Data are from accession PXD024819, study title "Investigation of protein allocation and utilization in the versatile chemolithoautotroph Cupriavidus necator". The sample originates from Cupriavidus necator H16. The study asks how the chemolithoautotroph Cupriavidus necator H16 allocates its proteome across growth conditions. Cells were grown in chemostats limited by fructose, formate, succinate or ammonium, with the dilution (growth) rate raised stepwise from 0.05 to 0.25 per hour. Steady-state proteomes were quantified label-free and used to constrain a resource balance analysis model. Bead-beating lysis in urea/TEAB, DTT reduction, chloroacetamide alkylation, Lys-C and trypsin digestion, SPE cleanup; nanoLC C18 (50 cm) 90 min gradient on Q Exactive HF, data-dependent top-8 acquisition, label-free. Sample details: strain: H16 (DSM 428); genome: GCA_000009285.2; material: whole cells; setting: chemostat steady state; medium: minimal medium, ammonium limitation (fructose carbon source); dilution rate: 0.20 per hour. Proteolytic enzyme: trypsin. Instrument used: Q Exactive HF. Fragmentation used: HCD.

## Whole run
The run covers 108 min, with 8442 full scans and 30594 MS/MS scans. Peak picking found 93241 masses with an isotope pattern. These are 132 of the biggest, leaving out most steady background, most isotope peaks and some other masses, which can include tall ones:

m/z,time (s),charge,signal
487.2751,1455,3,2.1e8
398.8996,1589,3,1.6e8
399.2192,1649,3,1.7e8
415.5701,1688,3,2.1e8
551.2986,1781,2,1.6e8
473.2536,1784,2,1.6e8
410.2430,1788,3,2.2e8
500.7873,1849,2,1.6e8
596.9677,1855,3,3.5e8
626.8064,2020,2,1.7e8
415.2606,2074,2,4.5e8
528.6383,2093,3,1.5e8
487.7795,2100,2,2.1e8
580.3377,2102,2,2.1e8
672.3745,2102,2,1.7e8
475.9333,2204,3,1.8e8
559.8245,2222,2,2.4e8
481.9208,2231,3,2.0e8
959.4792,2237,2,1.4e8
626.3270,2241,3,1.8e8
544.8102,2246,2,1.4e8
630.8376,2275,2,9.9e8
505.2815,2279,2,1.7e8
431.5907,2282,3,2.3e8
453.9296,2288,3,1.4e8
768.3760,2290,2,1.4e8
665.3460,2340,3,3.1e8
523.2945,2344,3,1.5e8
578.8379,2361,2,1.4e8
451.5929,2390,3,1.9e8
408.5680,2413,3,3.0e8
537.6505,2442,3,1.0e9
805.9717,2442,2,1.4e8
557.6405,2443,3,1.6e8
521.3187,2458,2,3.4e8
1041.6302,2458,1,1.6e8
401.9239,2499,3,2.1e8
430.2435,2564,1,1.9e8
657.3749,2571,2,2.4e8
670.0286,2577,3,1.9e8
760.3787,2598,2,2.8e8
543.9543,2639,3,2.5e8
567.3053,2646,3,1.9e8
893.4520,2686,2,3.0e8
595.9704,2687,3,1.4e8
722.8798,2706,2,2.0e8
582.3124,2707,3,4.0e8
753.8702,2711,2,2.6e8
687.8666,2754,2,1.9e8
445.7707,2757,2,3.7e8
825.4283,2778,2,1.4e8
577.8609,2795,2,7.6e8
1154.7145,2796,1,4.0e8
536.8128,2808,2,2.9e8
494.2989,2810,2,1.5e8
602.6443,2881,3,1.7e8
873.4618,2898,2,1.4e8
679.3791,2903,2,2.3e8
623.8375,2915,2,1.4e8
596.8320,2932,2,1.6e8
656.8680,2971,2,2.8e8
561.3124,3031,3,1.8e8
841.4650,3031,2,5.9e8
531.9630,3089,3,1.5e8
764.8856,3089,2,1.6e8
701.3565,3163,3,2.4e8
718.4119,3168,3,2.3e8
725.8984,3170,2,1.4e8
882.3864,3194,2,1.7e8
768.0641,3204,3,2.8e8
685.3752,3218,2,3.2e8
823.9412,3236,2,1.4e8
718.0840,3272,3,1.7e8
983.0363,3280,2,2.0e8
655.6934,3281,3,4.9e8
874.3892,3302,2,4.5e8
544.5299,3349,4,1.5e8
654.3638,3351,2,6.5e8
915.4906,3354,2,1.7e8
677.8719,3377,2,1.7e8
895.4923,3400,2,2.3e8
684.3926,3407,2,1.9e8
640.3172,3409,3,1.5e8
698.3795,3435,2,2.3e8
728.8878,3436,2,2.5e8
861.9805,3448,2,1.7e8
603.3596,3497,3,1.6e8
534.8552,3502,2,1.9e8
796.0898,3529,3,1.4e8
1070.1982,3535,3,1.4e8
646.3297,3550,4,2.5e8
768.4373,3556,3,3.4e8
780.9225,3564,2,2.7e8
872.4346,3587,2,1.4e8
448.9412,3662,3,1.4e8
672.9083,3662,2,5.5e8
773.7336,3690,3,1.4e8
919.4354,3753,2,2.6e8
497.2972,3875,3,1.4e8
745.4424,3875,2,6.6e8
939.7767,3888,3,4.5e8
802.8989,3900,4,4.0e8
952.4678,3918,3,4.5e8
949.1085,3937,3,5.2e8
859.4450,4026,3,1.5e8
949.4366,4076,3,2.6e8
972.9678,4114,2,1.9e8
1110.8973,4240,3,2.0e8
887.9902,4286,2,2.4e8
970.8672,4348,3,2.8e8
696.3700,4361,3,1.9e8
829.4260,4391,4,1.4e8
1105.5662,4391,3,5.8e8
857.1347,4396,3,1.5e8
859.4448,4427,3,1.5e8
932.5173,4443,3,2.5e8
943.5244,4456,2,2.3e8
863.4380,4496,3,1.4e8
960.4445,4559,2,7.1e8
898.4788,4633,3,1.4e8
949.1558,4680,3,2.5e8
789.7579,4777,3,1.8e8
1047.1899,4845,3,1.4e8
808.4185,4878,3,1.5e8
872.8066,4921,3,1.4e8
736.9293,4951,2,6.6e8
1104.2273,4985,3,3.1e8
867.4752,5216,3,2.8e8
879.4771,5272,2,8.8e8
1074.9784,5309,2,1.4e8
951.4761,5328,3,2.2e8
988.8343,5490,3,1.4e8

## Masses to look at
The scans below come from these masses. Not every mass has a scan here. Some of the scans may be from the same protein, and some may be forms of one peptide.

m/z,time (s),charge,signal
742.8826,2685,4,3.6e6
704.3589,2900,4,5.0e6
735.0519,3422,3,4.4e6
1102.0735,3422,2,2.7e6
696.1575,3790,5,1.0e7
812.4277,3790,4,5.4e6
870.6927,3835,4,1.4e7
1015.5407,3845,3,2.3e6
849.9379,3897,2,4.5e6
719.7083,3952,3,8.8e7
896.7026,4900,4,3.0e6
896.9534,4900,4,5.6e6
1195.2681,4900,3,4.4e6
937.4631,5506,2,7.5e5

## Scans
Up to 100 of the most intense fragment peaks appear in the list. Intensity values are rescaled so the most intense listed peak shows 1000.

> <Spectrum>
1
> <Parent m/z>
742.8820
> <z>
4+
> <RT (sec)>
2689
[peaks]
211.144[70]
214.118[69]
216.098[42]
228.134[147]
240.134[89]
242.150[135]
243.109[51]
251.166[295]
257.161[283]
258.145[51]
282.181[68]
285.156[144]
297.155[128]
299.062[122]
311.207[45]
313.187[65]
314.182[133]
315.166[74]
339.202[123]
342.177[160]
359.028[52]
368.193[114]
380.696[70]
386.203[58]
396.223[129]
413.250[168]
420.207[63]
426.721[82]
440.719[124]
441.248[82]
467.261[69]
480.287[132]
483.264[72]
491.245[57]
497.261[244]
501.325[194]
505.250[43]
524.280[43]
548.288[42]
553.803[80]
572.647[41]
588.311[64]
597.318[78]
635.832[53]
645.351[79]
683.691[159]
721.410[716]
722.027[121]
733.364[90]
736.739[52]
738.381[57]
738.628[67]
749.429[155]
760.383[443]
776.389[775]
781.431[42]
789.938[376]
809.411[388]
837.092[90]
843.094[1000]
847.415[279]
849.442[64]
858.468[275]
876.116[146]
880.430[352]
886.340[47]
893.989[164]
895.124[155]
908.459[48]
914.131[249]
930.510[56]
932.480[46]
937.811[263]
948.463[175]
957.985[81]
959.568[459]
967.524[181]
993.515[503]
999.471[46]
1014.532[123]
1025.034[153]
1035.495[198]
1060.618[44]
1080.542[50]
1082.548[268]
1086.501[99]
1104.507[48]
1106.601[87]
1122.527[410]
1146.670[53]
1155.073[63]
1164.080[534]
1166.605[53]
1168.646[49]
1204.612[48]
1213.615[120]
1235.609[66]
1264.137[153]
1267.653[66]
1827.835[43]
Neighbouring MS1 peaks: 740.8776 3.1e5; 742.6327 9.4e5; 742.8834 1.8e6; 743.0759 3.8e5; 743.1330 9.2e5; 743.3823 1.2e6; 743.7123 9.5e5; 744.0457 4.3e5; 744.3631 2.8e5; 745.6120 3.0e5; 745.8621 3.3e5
Possible peptides: {"GVAGGVTVYDDFAHHPTAIQTTLDGLRR picked at isotope +1": "70%", "GVAGGVTVYDDFAHHPTAVQTTLEGLRR picked at isotope +1": "25%"}
More than one peptide fits the precursor and some of the fragments.
From: UDP-N-acetylmuramate--L-alanyl-gamma-D-glutamyl-meso-2,6-diaminoheptandioate ligase (murC1, Q0K6X9), if the peptide is right
Fragment annotation, taking the likeliest candidate: GGV internal = 214.12, b3 = 228.13, GVT-H2O internal = 240.13, IQ internal = 242.15, y4²⁺ = 251.17, a4 = 257.16, GVT internal = 258.15, b4 = 285.16, AIQ internal = 313.19, a5 = 314.18, GGVT internal = 315.17, b5 = 342.18, a6 = 413.25, b6 = 441.25, y4 = 501.33, b7-H2O = 524.28, y15³⁺ = 572.65, y17³⁺ = 645.35, y18³⁺ = 683.69, y13²⁺ = 721.41, p-NH3⁴⁺ = 738.38, p-NH3⁴⁺ iso1 = 738.63, y20³⁺ = 776.39, y14-NH3²⁺ = 781.43, y14²⁺ = 789.94, y21³⁺ = 809.41, y22³⁺ = 843.09, y15²⁺ = 858.47, y23³⁺ = 876.12, y16²⁺ = 893.99, y24³⁺ = 895.12, y25³⁺ = 914.13, y26³⁺ = 937.81, y17²⁺ = 967.52, y18²⁺ = 1025.03, y19²⁺ = 1082.55, y20-H2O²⁺ = 1155.07, y20²⁺ = 1164.08, y21-H2O²⁺ = 1204.61, y21²⁺ = 1213.62, y22²⁺ = 1264.14

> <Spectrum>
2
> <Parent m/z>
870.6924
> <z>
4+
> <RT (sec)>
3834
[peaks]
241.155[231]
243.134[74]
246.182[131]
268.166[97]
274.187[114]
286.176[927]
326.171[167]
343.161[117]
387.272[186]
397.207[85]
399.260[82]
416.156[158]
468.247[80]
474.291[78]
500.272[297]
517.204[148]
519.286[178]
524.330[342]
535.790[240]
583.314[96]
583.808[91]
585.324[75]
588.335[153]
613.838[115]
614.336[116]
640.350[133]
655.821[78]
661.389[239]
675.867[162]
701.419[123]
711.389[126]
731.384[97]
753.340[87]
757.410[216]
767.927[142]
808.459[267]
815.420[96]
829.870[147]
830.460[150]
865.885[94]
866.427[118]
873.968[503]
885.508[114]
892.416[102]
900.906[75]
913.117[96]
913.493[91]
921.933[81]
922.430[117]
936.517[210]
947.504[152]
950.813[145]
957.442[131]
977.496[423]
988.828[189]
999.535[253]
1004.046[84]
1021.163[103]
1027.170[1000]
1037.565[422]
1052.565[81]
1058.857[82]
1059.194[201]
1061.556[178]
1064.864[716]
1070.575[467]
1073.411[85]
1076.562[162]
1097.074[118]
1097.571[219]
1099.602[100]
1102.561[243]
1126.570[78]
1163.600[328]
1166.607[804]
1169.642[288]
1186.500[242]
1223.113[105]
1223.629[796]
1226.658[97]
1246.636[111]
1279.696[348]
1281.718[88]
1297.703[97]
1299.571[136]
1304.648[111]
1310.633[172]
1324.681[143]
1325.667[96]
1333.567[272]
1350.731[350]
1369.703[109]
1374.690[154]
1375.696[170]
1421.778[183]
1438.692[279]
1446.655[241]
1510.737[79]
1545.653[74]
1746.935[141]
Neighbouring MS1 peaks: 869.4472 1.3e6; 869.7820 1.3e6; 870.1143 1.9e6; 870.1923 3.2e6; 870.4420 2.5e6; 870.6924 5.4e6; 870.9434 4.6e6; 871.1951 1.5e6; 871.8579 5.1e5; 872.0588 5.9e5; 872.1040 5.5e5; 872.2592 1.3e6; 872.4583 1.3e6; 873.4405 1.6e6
Possible peptides: {"TAILN[+0.9840]NLEYDHADIFPDLAAIETQFHHLVR picked at isotope +2": "45%", "TAILNN[+0.9840]LEYDHADIFPDLAAIETQFHHLVR picked at isotope +2": "45%"}
From: UDP-N-acetylmuramate--L-alanyl-gamma-D-glutamyl-meso-2,6-diaminoheptandioate ligase (murC1, Q0K6X9)
Fragment annotation, taking the likeliest candidate: LE internal = 243.13, b3-H2O = 268.17, y2 = 274.19, b3 = 286.18, PDL internal = 326.17, LN[+0.9840]N internal = 343.16, y3 = 387.27, PDLA internal = 397.21, b4 = 399.26, YDH internal = 416.16, PDLAA internal = 468.25, y8²⁺ = 519.29, y4 = 524.33, y9²⁺ = 583.81, y10²⁺ = 640.35, y5 = 661.39, y11²⁺ = 675.87, y12²⁺ = 711.39, y13²⁺ = 767.93, y6 = 808.46, y15²⁺ = 873.97, y23³⁺ = 913.12, y7 = 936.52, y16²⁺ = 947.50, y24³⁺ = 950.81, y25³⁺ = 988.83, y17²⁺ = 1004.05, y26³⁺ = 1027.17, y8 = 1037.57, y18²⁺ = 1061.56, y27³⁺ = 1064.86, y19²⁺ = 1097.07, y19²⁺ iso1 = 1097.57, y28³⁺ = 1102.56, y9 = 1166.61, y21²⁺ = 1223.11, y10 = 1279.70, y22²⁺ = 1304.65, y11 = 1350.73, y12 = 1421.78, y15 = 1746.94

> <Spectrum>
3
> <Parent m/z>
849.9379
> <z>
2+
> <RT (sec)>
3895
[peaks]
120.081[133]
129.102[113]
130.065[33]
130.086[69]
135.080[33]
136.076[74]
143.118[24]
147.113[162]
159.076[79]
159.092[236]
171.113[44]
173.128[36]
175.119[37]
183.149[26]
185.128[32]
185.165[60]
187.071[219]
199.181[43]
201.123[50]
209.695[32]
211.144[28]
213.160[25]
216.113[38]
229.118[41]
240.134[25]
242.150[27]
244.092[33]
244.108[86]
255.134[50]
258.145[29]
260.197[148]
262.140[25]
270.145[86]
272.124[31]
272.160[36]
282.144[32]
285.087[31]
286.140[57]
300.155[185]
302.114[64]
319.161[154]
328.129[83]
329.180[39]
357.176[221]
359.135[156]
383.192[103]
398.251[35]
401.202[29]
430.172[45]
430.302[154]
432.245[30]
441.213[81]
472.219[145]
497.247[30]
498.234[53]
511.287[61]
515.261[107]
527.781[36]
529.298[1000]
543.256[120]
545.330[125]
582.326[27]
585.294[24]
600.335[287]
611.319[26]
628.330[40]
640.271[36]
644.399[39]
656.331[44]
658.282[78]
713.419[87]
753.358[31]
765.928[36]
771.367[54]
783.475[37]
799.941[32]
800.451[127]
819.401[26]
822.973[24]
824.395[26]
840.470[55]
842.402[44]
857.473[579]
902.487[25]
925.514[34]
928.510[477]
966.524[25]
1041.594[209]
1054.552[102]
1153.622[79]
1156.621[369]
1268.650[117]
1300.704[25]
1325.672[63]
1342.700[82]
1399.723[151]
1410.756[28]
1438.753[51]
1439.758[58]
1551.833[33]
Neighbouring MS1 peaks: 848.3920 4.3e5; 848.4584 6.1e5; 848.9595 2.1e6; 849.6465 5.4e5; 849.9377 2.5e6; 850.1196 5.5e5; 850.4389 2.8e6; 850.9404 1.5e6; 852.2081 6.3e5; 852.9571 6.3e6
Possible peptides: {"DALGWDLAGSLAPLGDK": "99%"}
From: UDP-N-acetylmuramate--L-alanyl-gamma-D-glutamyl-meso-2,6-diaminoheptandioate ligase (murC1, Q0K6X9)
Fragment annotation: y1-H2O = 129.10, y1-NH3 = 130.09, LG-CO internal = 143.12, y1 = 147.11, a2 = 159.08, immonium W = 159.09, LG internal = 171.11, SL-CO internal = 173.13, PL-CO internal = 183.15, AL internal = 185.13, b2 = 187.07, SL internal = 201.12, PL internal = 211.14, GW-CO internal = 216.11, DL internal = 229.12, GSL-H2O internal = 240.13, ALG internal = 242.15, GW internal = 244.11, GSL internal = 258.15, y2 = 262.14, a3 = 272.16, b3-H2O = 282.14, LGD internal = 286.14, b3 = 300.16, WD internal = 302.11, y3 = 319.16, a4 = 329.18, b4 = 357.18, GWD internal = 359.14, PLGD internal = 383.19, y4 = 432.25, LGWD internal = 472.22, y5-H2O = 511.29, a5 = 515.26, y5 = 529.30, b5 = 543.26, y6-H2O = 582.33, y6 = 600.34, b6-H2O = 640.27, b6 = 658.28, y7 = 713.42, b7-H2O = 753.36, b7 = 771.37, y8 = 800.45, b8-H2O = 824.40, b8 = 842.40, y9 = 857.47, y10 = 928.51, y11 = 1041.59, y12 = 1156.62, y13-NH3 = 1325.67, y13 = 1342.70, y14 = 1399.72

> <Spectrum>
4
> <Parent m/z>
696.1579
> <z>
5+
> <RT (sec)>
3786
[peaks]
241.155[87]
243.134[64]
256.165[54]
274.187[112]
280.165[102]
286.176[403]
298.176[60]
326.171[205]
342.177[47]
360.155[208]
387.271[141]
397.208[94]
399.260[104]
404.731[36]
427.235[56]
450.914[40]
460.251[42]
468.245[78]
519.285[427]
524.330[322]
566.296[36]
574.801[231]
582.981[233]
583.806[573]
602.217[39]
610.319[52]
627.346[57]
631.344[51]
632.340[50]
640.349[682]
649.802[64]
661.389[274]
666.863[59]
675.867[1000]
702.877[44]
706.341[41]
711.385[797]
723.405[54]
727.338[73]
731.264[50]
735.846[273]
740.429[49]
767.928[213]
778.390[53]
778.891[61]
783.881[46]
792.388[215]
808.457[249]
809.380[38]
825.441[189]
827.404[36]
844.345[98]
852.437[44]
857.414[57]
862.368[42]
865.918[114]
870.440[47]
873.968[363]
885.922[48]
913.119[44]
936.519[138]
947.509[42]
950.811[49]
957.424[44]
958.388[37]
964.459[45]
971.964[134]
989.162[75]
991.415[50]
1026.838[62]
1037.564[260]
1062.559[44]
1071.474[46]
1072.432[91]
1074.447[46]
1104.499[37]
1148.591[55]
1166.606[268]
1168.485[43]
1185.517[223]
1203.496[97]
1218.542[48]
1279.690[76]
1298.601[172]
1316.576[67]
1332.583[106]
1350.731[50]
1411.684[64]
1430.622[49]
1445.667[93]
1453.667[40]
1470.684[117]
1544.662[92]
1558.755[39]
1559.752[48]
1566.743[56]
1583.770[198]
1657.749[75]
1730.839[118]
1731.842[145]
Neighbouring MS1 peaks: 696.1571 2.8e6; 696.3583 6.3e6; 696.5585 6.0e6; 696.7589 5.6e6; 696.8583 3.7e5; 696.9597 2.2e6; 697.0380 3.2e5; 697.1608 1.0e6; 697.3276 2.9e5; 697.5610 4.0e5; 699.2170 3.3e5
Possible peptides: {"TAILNNLEYDHADIFPDLAAIETQFHHLVR": "99%"}
From: UDP-N-acetylmuramate--L-alanyl-gamma-D-glutamyl-meso-2,6-diaminoheptandioate ligase (murC1, Q0K6X9)
Fragment annotation: LE internal = 243.13, LAA internal = 256.17, y2 = 274.19, b3 = 286.18, PDL internal = 326.17, LNN internal = 342.18, FPD internal = 360.16, y3 = 387.27, PDLA internal = 397.21, b4 = 399.26, y6²⁺ = 404.73, y10³⁺ = 427.24, y11³⁺ = 450.91, y7-NH3²⁺ = 460.25, PDLAA internal = 468.25, y8²⁺ = 519.29, y4 = 524.33, y9-H2O²⁺ = 574.80, y15³⁺ = 582.98, y9²⁺ = 583.81, b6-NH3 = 610.32, b6 = 627.35, y10-H2O²⁺ = 631.34, y10²⁺ = 640.35, y5 = 661.39, y11-H2O²⁺ = 666.86, y11²⁺ = 675.87, y12-NH3²⁺ = 702.88, y12²⁺ = 711.39, b7-NH3 = 723.41, b13-NH3²⁺ = 727.34, b13²⁺ = 735.85, b7 = 740.43, y13²⁺ = 767.93, b14-NH3²⁺ = 783.88, b14²⁺ = 792.39, y6 = 808.46, y14²⁺ = 825.44, b15-NH3²⁺ = 857.41, b15²⁺ = 865.92, y15²⁺ = 873.97, y23³⁺ = 913.12, y7 = 936.52, y16²⁺ = 947.51, y24³⁺ = 950.81, b17²⁺ = 971.96, y26³⁺ = 1026.84, y8 = 1037.56, y9-H2O = 1148.59, y9 = 1166.61, y10 = 1279.69, y11 = 1350.73, b13-NH3 = 1453.67, b13 = 1470.68, b14-NH3 = 1566.74, b14 = 1583.77, b15 = 1730.84, b15 iso1 = 1731.84

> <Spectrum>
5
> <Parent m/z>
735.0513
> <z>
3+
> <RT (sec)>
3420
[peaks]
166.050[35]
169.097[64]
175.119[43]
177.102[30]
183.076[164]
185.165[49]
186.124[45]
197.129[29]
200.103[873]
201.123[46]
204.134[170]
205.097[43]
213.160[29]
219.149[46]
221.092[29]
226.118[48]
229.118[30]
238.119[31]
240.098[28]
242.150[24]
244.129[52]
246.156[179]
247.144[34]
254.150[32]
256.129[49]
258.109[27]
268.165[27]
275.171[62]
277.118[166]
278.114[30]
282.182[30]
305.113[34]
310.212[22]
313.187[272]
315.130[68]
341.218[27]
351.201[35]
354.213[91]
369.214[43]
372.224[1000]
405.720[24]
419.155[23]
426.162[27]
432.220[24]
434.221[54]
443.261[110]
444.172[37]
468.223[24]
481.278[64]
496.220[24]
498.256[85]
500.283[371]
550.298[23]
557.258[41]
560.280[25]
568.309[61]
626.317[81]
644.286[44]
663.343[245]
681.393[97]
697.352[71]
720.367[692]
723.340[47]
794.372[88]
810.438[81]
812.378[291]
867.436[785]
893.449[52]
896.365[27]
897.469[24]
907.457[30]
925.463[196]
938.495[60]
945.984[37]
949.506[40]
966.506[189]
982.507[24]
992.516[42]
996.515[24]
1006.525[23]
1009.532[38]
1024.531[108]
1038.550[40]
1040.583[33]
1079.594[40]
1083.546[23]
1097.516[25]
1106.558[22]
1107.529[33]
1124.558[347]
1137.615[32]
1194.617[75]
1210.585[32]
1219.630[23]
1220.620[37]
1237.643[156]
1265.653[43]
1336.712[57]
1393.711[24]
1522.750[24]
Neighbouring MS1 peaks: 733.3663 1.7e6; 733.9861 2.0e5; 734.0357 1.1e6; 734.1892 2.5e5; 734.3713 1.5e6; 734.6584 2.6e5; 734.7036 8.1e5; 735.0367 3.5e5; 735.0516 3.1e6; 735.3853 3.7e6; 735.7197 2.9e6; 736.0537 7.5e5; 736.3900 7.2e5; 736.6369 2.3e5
Possible peptides: {"AQLPASLEQADLVFGYGAPAGK": "99%"}
From: UDP-N-acetylmuramate--L-alanyl-gamma-D-glutamyl-meso-2,6-diaminoheptandioate ligase (murC1, Q0K6X9)
Fragment annotation: PA internal = 169.10, FG-CO internal = 177.10, b2-NH3 = 183.08, LV-CO internal = 185.17, y2-H2O = 186.12, b2 = 200.10, SL internal = 201.12, y2 = 204.13, FG internal = 205.10, LV internal = 213.16, VF-CO internal = 219.15, GY internal = 221.09, GAP internal = 226.12, DL internal = 229.12, PAS-H2O internal = 238.12, EQ-H2O internal = 240.10, QL internal = 242.15, VF internal = 247.14, PAS internal = 256.13, EQ internal = 258.11, y3 = 275.17, GYG internal = 278.11, LPA internal = 282.18, b3 = 313.19, QAD internal = 315.13, y4-H2O = 354.21, LPAS internal = 369.21, y4 = 372.22, y9²⁺ = 434.22, y5 = 443.26, EQAD internal = 444.17, b5 = 481.28, PASLE internal = 498.26, y6 = 500.28, b6-H2O = 550.30, b6 = 568.31, PASLEQ internal = 626.32, y7 = 663.34, b7 = 681.39, y14²⁺ = 697.35, y8 = 720.37, b8 = 810.44, y9 = 867.44, b9 = 938.50, y19²⁺ = 945.98, y10 = 966.51, b10 = 1009.53, y11 = 1079.59, b11-H2O = 1106.56, b11-NH3 = 1107.53, b11 = 1124.56, y12 = 1194.62, b12-H2O = 1219.63, b12-NH3 = 1220.62, b12 = 1237.64, y13 = 1265.65, b13 = 1336.71, y14 = 1393.71, y15 = 1522.75

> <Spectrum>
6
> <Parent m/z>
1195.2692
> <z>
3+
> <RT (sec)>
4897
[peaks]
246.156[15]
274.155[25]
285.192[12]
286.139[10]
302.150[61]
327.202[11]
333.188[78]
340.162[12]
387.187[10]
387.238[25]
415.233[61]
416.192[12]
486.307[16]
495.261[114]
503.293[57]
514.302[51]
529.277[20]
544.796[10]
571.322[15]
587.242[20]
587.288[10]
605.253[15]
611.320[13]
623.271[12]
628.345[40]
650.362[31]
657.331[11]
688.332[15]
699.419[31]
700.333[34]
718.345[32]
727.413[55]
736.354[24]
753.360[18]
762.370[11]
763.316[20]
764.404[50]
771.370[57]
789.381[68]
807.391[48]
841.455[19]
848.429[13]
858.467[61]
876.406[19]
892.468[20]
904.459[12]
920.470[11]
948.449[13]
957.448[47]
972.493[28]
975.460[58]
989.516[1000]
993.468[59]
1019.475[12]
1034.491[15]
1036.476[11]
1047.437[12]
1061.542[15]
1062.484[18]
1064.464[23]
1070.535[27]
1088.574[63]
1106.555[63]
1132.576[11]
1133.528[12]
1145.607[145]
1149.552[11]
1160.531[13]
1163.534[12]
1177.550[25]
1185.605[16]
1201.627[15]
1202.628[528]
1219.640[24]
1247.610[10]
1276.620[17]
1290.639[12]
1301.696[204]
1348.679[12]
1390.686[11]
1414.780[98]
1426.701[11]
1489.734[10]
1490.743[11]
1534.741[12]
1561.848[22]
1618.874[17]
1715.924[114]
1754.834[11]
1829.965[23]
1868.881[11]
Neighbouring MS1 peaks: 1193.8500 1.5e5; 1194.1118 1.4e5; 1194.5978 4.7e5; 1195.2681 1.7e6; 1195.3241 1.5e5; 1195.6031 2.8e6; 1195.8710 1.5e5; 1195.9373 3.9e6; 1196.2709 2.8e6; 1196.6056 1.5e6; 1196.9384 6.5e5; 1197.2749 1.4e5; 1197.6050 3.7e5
Possible peptides: {"TTTTSMLAWILEDAGYNPGFLVGGVPQNFGISAR": "99%"}
From: UDP-N-acetylmuramate--L-alanyl-gamma-D-glutamyl-meso-2,6-diaminoheptandioate ligase (murC1, Q0K6X9)
Fragment annotation: y2 = 246.16, b3-H2O = 286.14, PGF internal = 302.15, LVGG internal = 327.20, y3 = 333.19, PQN internal = 340.16, b4-H2O = 387.19, PGFL internal = 415.23, NPGF internal = 416.19, y9²⁺ = 495.26, y5 = 503.29, PGFLV internal = 514.30, y10²⁺ = 544.80, PGFLVG internal = 571.32, b6 = 623.27, y6 = 650.36, PQNFGI internal = 657.33, b7-H2O = 718.35, b7 = 736.35, y7 = 764.40, b8-H2O = 789.38, b8 = 807.39, y17²⁺ = 858.47, y8 = 892.47, y9-NH3 = 972.49, b9-H2O = 975.46, y9 = 989.52, b9 = 993.47, b10 = 1106.56, y11 = 1145.61, y12-NH3 = 1185.61, b11-H2O = 1201.63, y12 = 1202.63, b11 = 1219.64, y13 = 1301.70, b12 = 1348.68, y14 = 1414.78, b14 = 1534.74, y15 = 1561.85, y16 = 1618.87, y17 = 1715.92, b16 = 1754.83, y18 = 1829.97, b17 = 1868.88

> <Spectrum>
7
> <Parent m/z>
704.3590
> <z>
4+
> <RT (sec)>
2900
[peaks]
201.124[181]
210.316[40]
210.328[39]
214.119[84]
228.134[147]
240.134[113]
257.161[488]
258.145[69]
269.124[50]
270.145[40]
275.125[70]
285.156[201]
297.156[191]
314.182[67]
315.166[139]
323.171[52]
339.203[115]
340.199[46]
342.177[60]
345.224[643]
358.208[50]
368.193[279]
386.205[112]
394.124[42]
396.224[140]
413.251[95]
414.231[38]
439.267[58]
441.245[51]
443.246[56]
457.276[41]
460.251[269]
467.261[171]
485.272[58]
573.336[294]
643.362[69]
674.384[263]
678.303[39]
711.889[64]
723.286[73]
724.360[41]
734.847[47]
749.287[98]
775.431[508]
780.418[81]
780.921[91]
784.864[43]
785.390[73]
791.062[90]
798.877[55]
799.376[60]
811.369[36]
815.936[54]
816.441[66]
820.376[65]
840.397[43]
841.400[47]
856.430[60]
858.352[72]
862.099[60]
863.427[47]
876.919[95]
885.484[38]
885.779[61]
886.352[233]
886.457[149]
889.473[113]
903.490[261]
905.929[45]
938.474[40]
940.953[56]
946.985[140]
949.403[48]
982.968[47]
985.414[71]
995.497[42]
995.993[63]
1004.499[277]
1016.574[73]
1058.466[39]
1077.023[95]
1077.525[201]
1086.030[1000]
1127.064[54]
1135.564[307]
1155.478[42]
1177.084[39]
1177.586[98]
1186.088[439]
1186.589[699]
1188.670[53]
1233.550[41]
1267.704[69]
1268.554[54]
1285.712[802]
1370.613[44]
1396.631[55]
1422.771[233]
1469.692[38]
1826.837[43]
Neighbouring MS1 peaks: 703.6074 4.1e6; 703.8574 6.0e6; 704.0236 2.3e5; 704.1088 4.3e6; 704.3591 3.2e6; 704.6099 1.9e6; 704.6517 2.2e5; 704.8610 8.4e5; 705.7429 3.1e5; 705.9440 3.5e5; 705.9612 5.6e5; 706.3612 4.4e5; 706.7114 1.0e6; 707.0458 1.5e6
Possible peptides: {"GVAGGVTVYDDFAHHPTAIQTTLDGLR picked at isotope +3": "99%"}
From: UDP-N-acetylmuramate--L-alanyl-gamma-D-glutamyl-meso-2,6-diaminoheptandioate ligase (murC1, Q0K6X9)
Fragment annotation: VT internal = 201.12, GGV internal = 214.12, b3 = 228.13, GVT-H2O internal = 240.13, a4 = 257.16, GVT internal = 258.15, PTA internal = 270.15, HH internal = 275.13, b4 = 285.16, a5 = 314.18, GGVT internal = 315.17, b5 = 342.18, y3 = 345.22, YDD internal = 394.12, a6 = 413.25, b6 = 441.25, y8-H2O²⁺ = 443.25, y4 = 460.25, y5 = 573.34, y12²⁺ = 643.36, y6 = 674.38, y13²⁺ = 711.89, y19³⁺ = 724.36, y7 = 775.43, y14²⁺ = 780.42, y14²⁺ iso1 = 780.92, y21³⁺ = 791.06, y15²⁺ = 815.94, y15²⁺ iso1 = 816.44, y24³⁺ = 862.10, y8-H2O = 885.48, y25³⁺ = 885.78, y8-NH3 = 886.46, y16²⁺ = 889.47, y8 = 903.49, y17-NH3²⁺ = 938.47, y17²⁺ = 946.99, y18-H2O²⁺ = 995.50, y18-NH3²⁺ = 995.99, y18²⁺ = 1004.50, y9 = 1016.57, y19-H2O²⁺ = 1077.02, y19-NH3²⁺ = 1077.53, y19²⁺ = 1086.03, y20²⁺ = 1135.56, y21-H2O²⁺ = 1177.08, y21-NH3²⁺ = 1177.59, y21²⁺ = 1186.09, y21²⁺ iso1 = 1186.59, y12-H2O = 1267.70, y12 = 1285.71, y13 = 1422.77

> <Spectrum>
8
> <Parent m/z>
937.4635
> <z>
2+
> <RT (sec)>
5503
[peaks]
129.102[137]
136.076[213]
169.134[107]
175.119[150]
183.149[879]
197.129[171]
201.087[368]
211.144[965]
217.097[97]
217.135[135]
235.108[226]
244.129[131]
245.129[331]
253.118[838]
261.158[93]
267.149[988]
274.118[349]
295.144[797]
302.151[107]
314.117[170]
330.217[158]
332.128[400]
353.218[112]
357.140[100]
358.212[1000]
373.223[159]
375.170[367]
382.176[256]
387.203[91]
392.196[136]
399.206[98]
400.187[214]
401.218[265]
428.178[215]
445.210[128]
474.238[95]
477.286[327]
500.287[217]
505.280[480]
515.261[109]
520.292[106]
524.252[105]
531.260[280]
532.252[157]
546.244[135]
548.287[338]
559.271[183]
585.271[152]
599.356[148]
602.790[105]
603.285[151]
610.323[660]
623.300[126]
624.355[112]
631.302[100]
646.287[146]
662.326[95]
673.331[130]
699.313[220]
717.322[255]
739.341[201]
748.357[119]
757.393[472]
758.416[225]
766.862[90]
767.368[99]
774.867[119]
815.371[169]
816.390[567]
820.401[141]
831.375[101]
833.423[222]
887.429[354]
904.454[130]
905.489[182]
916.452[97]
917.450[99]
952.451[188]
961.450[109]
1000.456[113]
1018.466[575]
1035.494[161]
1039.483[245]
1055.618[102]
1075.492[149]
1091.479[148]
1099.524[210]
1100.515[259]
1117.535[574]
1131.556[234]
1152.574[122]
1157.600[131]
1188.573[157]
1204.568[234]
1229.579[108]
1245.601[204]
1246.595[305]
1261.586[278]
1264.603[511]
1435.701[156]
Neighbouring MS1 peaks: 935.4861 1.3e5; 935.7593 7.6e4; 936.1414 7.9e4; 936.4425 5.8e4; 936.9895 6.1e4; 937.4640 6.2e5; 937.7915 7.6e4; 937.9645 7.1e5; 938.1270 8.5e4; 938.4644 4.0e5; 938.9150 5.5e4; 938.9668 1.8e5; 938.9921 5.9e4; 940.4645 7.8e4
Possible peptides: {"TMPSSVNVAAM[+15.9949]VGHSTLR": "30%"}
From: D-aminoacylase (H16_B1123, Q0K260), if the peptide is right
Fragment annotation: y1 = 175.12, a3 = 302.15, b6-H2O = 585.27, b6 = 603.29, b7-H2O = 699.31, b7 = 717.32, b8 = 816.39, b9 = 887.43, y8 = 916.45, y8 iso1 = 917.45, y11 = 1157.60, b12 = 1204.57, b13 = 1261.59
Likely also present: FPDPLMNPYLGFSALLMAGLDGVMNK [z=3] - b2 = 245.13, y3 = 392.20, y5 = 548.29, b7 = 815.37, y8 = 833.42, y9 = 904.45, y10 = 1035.49, b9 = 1075.49, b10 = 1188.57, b11 = 1245.60

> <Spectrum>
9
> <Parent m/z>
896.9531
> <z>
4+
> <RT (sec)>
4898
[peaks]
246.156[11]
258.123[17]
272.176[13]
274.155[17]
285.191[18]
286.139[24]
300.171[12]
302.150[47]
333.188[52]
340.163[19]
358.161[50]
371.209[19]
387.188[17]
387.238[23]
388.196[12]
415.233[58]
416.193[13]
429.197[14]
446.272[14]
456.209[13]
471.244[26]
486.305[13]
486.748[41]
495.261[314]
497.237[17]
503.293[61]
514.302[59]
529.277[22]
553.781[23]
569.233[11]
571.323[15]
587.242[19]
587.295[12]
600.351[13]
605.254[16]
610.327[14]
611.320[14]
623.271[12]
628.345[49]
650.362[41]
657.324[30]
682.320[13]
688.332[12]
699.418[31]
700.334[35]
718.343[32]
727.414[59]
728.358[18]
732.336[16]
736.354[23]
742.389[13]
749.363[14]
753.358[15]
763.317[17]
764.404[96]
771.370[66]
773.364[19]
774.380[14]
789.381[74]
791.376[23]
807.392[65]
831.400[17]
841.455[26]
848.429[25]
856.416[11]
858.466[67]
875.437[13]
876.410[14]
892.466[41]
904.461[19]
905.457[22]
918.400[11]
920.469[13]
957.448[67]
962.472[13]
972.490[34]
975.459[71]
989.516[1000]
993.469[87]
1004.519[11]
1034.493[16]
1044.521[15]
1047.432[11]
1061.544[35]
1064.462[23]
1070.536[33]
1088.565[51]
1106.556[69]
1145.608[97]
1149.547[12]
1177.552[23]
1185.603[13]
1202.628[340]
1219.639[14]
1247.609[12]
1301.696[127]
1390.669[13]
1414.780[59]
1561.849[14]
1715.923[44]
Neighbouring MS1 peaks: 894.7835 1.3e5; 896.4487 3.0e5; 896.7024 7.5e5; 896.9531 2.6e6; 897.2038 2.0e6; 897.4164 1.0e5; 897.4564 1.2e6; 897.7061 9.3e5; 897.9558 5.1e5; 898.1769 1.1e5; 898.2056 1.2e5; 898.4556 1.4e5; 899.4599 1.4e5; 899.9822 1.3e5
Possible peptides: {"TTTTSMLAWILEDAGYNPGFLVGGVPQNFGISAR picked at isotope +1": "98%"}
From: UDP-N-acetylmuramate--L-alanyl-gamma-D-glutamyl-meso-2,6-diaminoheptandioate ligase (murC1, Q0K6X9)
Fragment annotation: y2 = 246.16, AW internal = 258.12, WI-CO internal = 272.18, b3-H2O = 286.14, WI internal = 300.17, PGF internal = 302.15, y3 = 333.19, PQN internal = 340.16, LED internal = 358.16, LAW internal = 371.21, b4-H2O = 387.19, PGFL internal = 415.23, NPGF internal = 416.19, LEDA internal = 429.20, y4 = 446.27, ILED internal = 471.24, y9-NH3²⁺ = 486.75, y9²⁺ = 495.26, y5 = 503.29, PGFLV internal = 514.30, PGFLVG internal = 571.32, b6-H2O = 605.25, b6 = 623.27, y6 = 650.36, b7-H2O = 718.34, b7 = 736.35, y7 = 764.40, b8-H2O = 789.38, b8 = 807.39, y17²⁺ = 858.47, y8-NH3 = 875.44, y8 = 892.47, y9-NH3 = 972.49, b9-H2O = 975.46, y9 = 989.52, b9 = 993.47, b10 = 1106.56, y11 = 1145.61, y12-NH3 = 1185.60, y12 = 1202.63, b11 = 1219.64, y13 = 1301.70, y14 = 1414.78, y15 = 1561.85, y17 = 1715.92

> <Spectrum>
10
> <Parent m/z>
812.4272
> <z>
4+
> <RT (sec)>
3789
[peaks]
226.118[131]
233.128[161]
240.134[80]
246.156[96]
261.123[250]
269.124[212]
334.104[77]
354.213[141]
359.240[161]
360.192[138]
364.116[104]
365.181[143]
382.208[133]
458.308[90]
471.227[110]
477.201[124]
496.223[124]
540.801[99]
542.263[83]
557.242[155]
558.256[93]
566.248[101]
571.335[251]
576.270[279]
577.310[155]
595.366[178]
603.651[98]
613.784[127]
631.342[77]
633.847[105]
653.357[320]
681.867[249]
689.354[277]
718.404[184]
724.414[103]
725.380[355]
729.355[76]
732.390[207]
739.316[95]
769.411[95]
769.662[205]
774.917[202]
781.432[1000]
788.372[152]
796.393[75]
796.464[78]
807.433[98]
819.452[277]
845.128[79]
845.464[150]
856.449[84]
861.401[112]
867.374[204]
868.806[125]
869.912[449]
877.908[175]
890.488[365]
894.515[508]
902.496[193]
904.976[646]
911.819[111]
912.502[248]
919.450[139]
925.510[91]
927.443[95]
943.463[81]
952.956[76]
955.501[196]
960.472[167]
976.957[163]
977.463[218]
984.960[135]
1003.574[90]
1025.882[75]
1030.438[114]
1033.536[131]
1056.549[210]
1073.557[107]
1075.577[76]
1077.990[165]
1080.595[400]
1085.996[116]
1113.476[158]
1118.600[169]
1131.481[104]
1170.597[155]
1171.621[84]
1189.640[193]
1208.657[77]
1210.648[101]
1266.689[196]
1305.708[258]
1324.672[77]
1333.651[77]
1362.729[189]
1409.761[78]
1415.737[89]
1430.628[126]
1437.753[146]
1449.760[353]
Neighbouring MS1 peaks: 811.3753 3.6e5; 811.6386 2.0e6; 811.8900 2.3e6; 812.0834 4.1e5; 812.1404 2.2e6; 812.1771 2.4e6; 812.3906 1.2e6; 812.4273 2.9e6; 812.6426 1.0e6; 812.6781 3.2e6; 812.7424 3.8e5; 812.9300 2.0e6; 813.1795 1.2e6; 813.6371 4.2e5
Possible peptides: {"GNPLMEAILDRNLPYVSGPQWLGEHVLAR picked at isotope +1": "99%"}
From: UDP-N-acetylmuramate--L-alanyl-gamma-D-glutamyl-meso-2,6-diaminoheptandioate ligase (murC1, Q0K6X9)
Fragment annotation: PQ internal = 226.12, PY-CO internal = 233.13, y2 = 246.16, PY internal = 261.12, b3 = 269.12, a4 = 354.21, y3 = 359.24, PYV internal = 360.19, b4-NH3 = 365.18, b4 = 382.21, y4 = 458.31, PLME internal = 471.23, b5-NH3 = 496.22, y9²⁺ = 540.80, PLMEA internal = 542.26, y5 = 595.37, y16³⁺ = 603.65, y11²⁺ = 653.36, y12²⁺ = 681.87, y6 = 724.41, y13²⁺ = 725.38, y27⁴⁺ = 769.41, y27⁴⁺ iso1 = 769.66, y14²⁺ = 774.92, y7 = 781.43, y21³⁺ = 807.43, y22³⁺ = 845.13, y22³⁺ iso1 = 845.46, y15²⁺ = 856.45, y23³⁺ = 868.81, y8 = 894.52, y16²⁺ = 904.98, y24³⁺ = 911.82, y25³⁺ = 955.50, y9 = 1080.60, y10 = 1208.66, y11 = 1305.71, b12 = 1324.67, y12 = 1362.73, a13 = 1409.76, b13 = 1437.75, y13 = 1449.76

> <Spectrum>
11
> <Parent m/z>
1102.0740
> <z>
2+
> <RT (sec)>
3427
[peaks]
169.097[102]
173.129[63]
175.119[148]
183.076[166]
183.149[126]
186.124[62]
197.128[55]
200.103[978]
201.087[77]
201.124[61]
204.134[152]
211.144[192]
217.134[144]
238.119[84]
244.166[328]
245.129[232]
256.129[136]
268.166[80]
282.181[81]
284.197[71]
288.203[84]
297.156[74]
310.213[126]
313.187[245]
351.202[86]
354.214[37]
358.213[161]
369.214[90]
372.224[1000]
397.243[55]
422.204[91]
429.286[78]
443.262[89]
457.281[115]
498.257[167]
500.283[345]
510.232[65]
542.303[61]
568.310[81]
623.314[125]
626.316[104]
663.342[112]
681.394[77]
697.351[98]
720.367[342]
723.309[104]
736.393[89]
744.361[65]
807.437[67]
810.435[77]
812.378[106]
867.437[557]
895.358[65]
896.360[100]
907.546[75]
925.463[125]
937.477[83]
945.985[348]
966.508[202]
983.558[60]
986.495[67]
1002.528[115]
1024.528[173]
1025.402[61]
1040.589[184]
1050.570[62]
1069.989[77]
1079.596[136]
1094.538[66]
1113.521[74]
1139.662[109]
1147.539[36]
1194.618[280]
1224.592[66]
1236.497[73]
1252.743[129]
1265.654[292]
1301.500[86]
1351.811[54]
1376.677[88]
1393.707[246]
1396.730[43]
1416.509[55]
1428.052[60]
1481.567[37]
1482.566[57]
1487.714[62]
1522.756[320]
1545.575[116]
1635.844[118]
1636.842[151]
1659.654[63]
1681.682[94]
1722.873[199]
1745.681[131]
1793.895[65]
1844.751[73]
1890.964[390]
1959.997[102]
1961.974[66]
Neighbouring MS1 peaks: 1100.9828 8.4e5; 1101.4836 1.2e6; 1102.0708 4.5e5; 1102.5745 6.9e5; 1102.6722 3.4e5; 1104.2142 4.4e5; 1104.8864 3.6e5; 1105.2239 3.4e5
Same neutral mass as scan 5, at another charge and at about the same time. The peaks in common include scan 5's y9, y10, y11, y12, y13, y14, y15 and y19²⁺.
Possible peptides: {"AQLPASLEQADLVFGYGAPAGK": "99%"}
From: UDP-N-acetylmuramate--L-alanyl-gamma-D-glutamyl-meso-2,6-diaminoheptandioate ligase (murC1, Q0K6X9)
Fragment annotation: PA internal = 169.10, SL-CO internal = 173.13, b2-NH3 = 183.08, LP-CO internal = 183.15, y2-H2O = 186.12, b2 = 200.10, SL internal = 201.12, y2 = 204.13, LP internal = 211.14, PAS-H2O internal = 238.12, PAS internal = 256.13, LPA internal = 282.18, GAPA internal = 297.16, b3 = 313.19, y4-H2O = 354.21, LPAS internal = 369.21, y4 = 372.22, y5 = 443.26, PASLE internal = 498.26, y6 = 500.28, b6 = 568.31, PASLEQ internal = 626.32, y7 = 663.34, b7 = 681.39, y8 = 720.37, b8 = 810.44, y9 = 867.44, y19-NH3²⁺ = 937.48, y19²⁺ = 945.99, y10 = 966.51, y20²⁺ = 1002.53, y11 = 1079.60, y12 = 1194.62, y13 = 1265.65, y14-NH3 = 1376.68, y14 = 1393.71, y15 = 1522.76, y16 = 1635.84, y16 iso1 = 1636.84, y17 = 1722.87, y18 = 1793.90, y19 = 1890.96

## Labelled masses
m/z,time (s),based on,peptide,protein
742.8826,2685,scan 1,GVAGGVTVYDDFAHHPTAIQTTLDGLRR picked at isotope +1 (uncertain),"murC1, if the peptide is right"
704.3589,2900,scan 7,GVAGGVTVYDDFAHHPTAIQTTLDGLR picked at isotope +3,murC1
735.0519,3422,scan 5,AQLPASLEQADLVFGYGAPAGK,murC1
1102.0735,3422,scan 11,AQLPASLEQADLVFGYGAPAGK,murC1
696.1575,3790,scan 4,TAILNNLEYDHADIFPDLAAIETQFHHLVR,murC1
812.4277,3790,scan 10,GNPLMEAILDRNLPYVSGPQWLGEHVLAR picked at isotope +1,murC1
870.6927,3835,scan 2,TAILN[+0.9840]NLEYDHADIFPDLAAIETQFHHLVR picked at isotope +2 (uncertain),murC1
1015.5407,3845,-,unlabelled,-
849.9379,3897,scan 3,DALGWDLAGSLAPLGDK,murC1
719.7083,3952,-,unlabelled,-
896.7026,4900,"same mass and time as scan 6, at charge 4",TTTTSMLAWILEDAGYNPGFLVGGVPQNFGISAR,murC1
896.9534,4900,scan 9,TTTTSMLAWILEDAGYNPGFLVGGVPQNFGISAR picked at isotope +1,murC1
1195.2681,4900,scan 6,TTTTSMLAWILEDAGYNPGFLVGGVPQNFGISAR,murC1
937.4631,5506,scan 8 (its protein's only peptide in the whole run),TMPSSVNVAAM[+15.9949]VGHSTLR (only a guess),"D-aminoacylase (Q0K260), if the peptide is right (rests on one peptide)"

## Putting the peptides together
- Scans 2, 3, 4, 5, 6, 7, 9, 10 and 11: 6 peptides of UDP-N-acetylmuramate--L-alanyl-gamma-D-glutamyl-meso-2,6-diaminoheptandioate ligase (murC1, Q0K6X9). These scans cover residues 74-102, 115-148, 180-209, 322-348 and 374-412 of its 461 residues. Scan 1 may belong here too.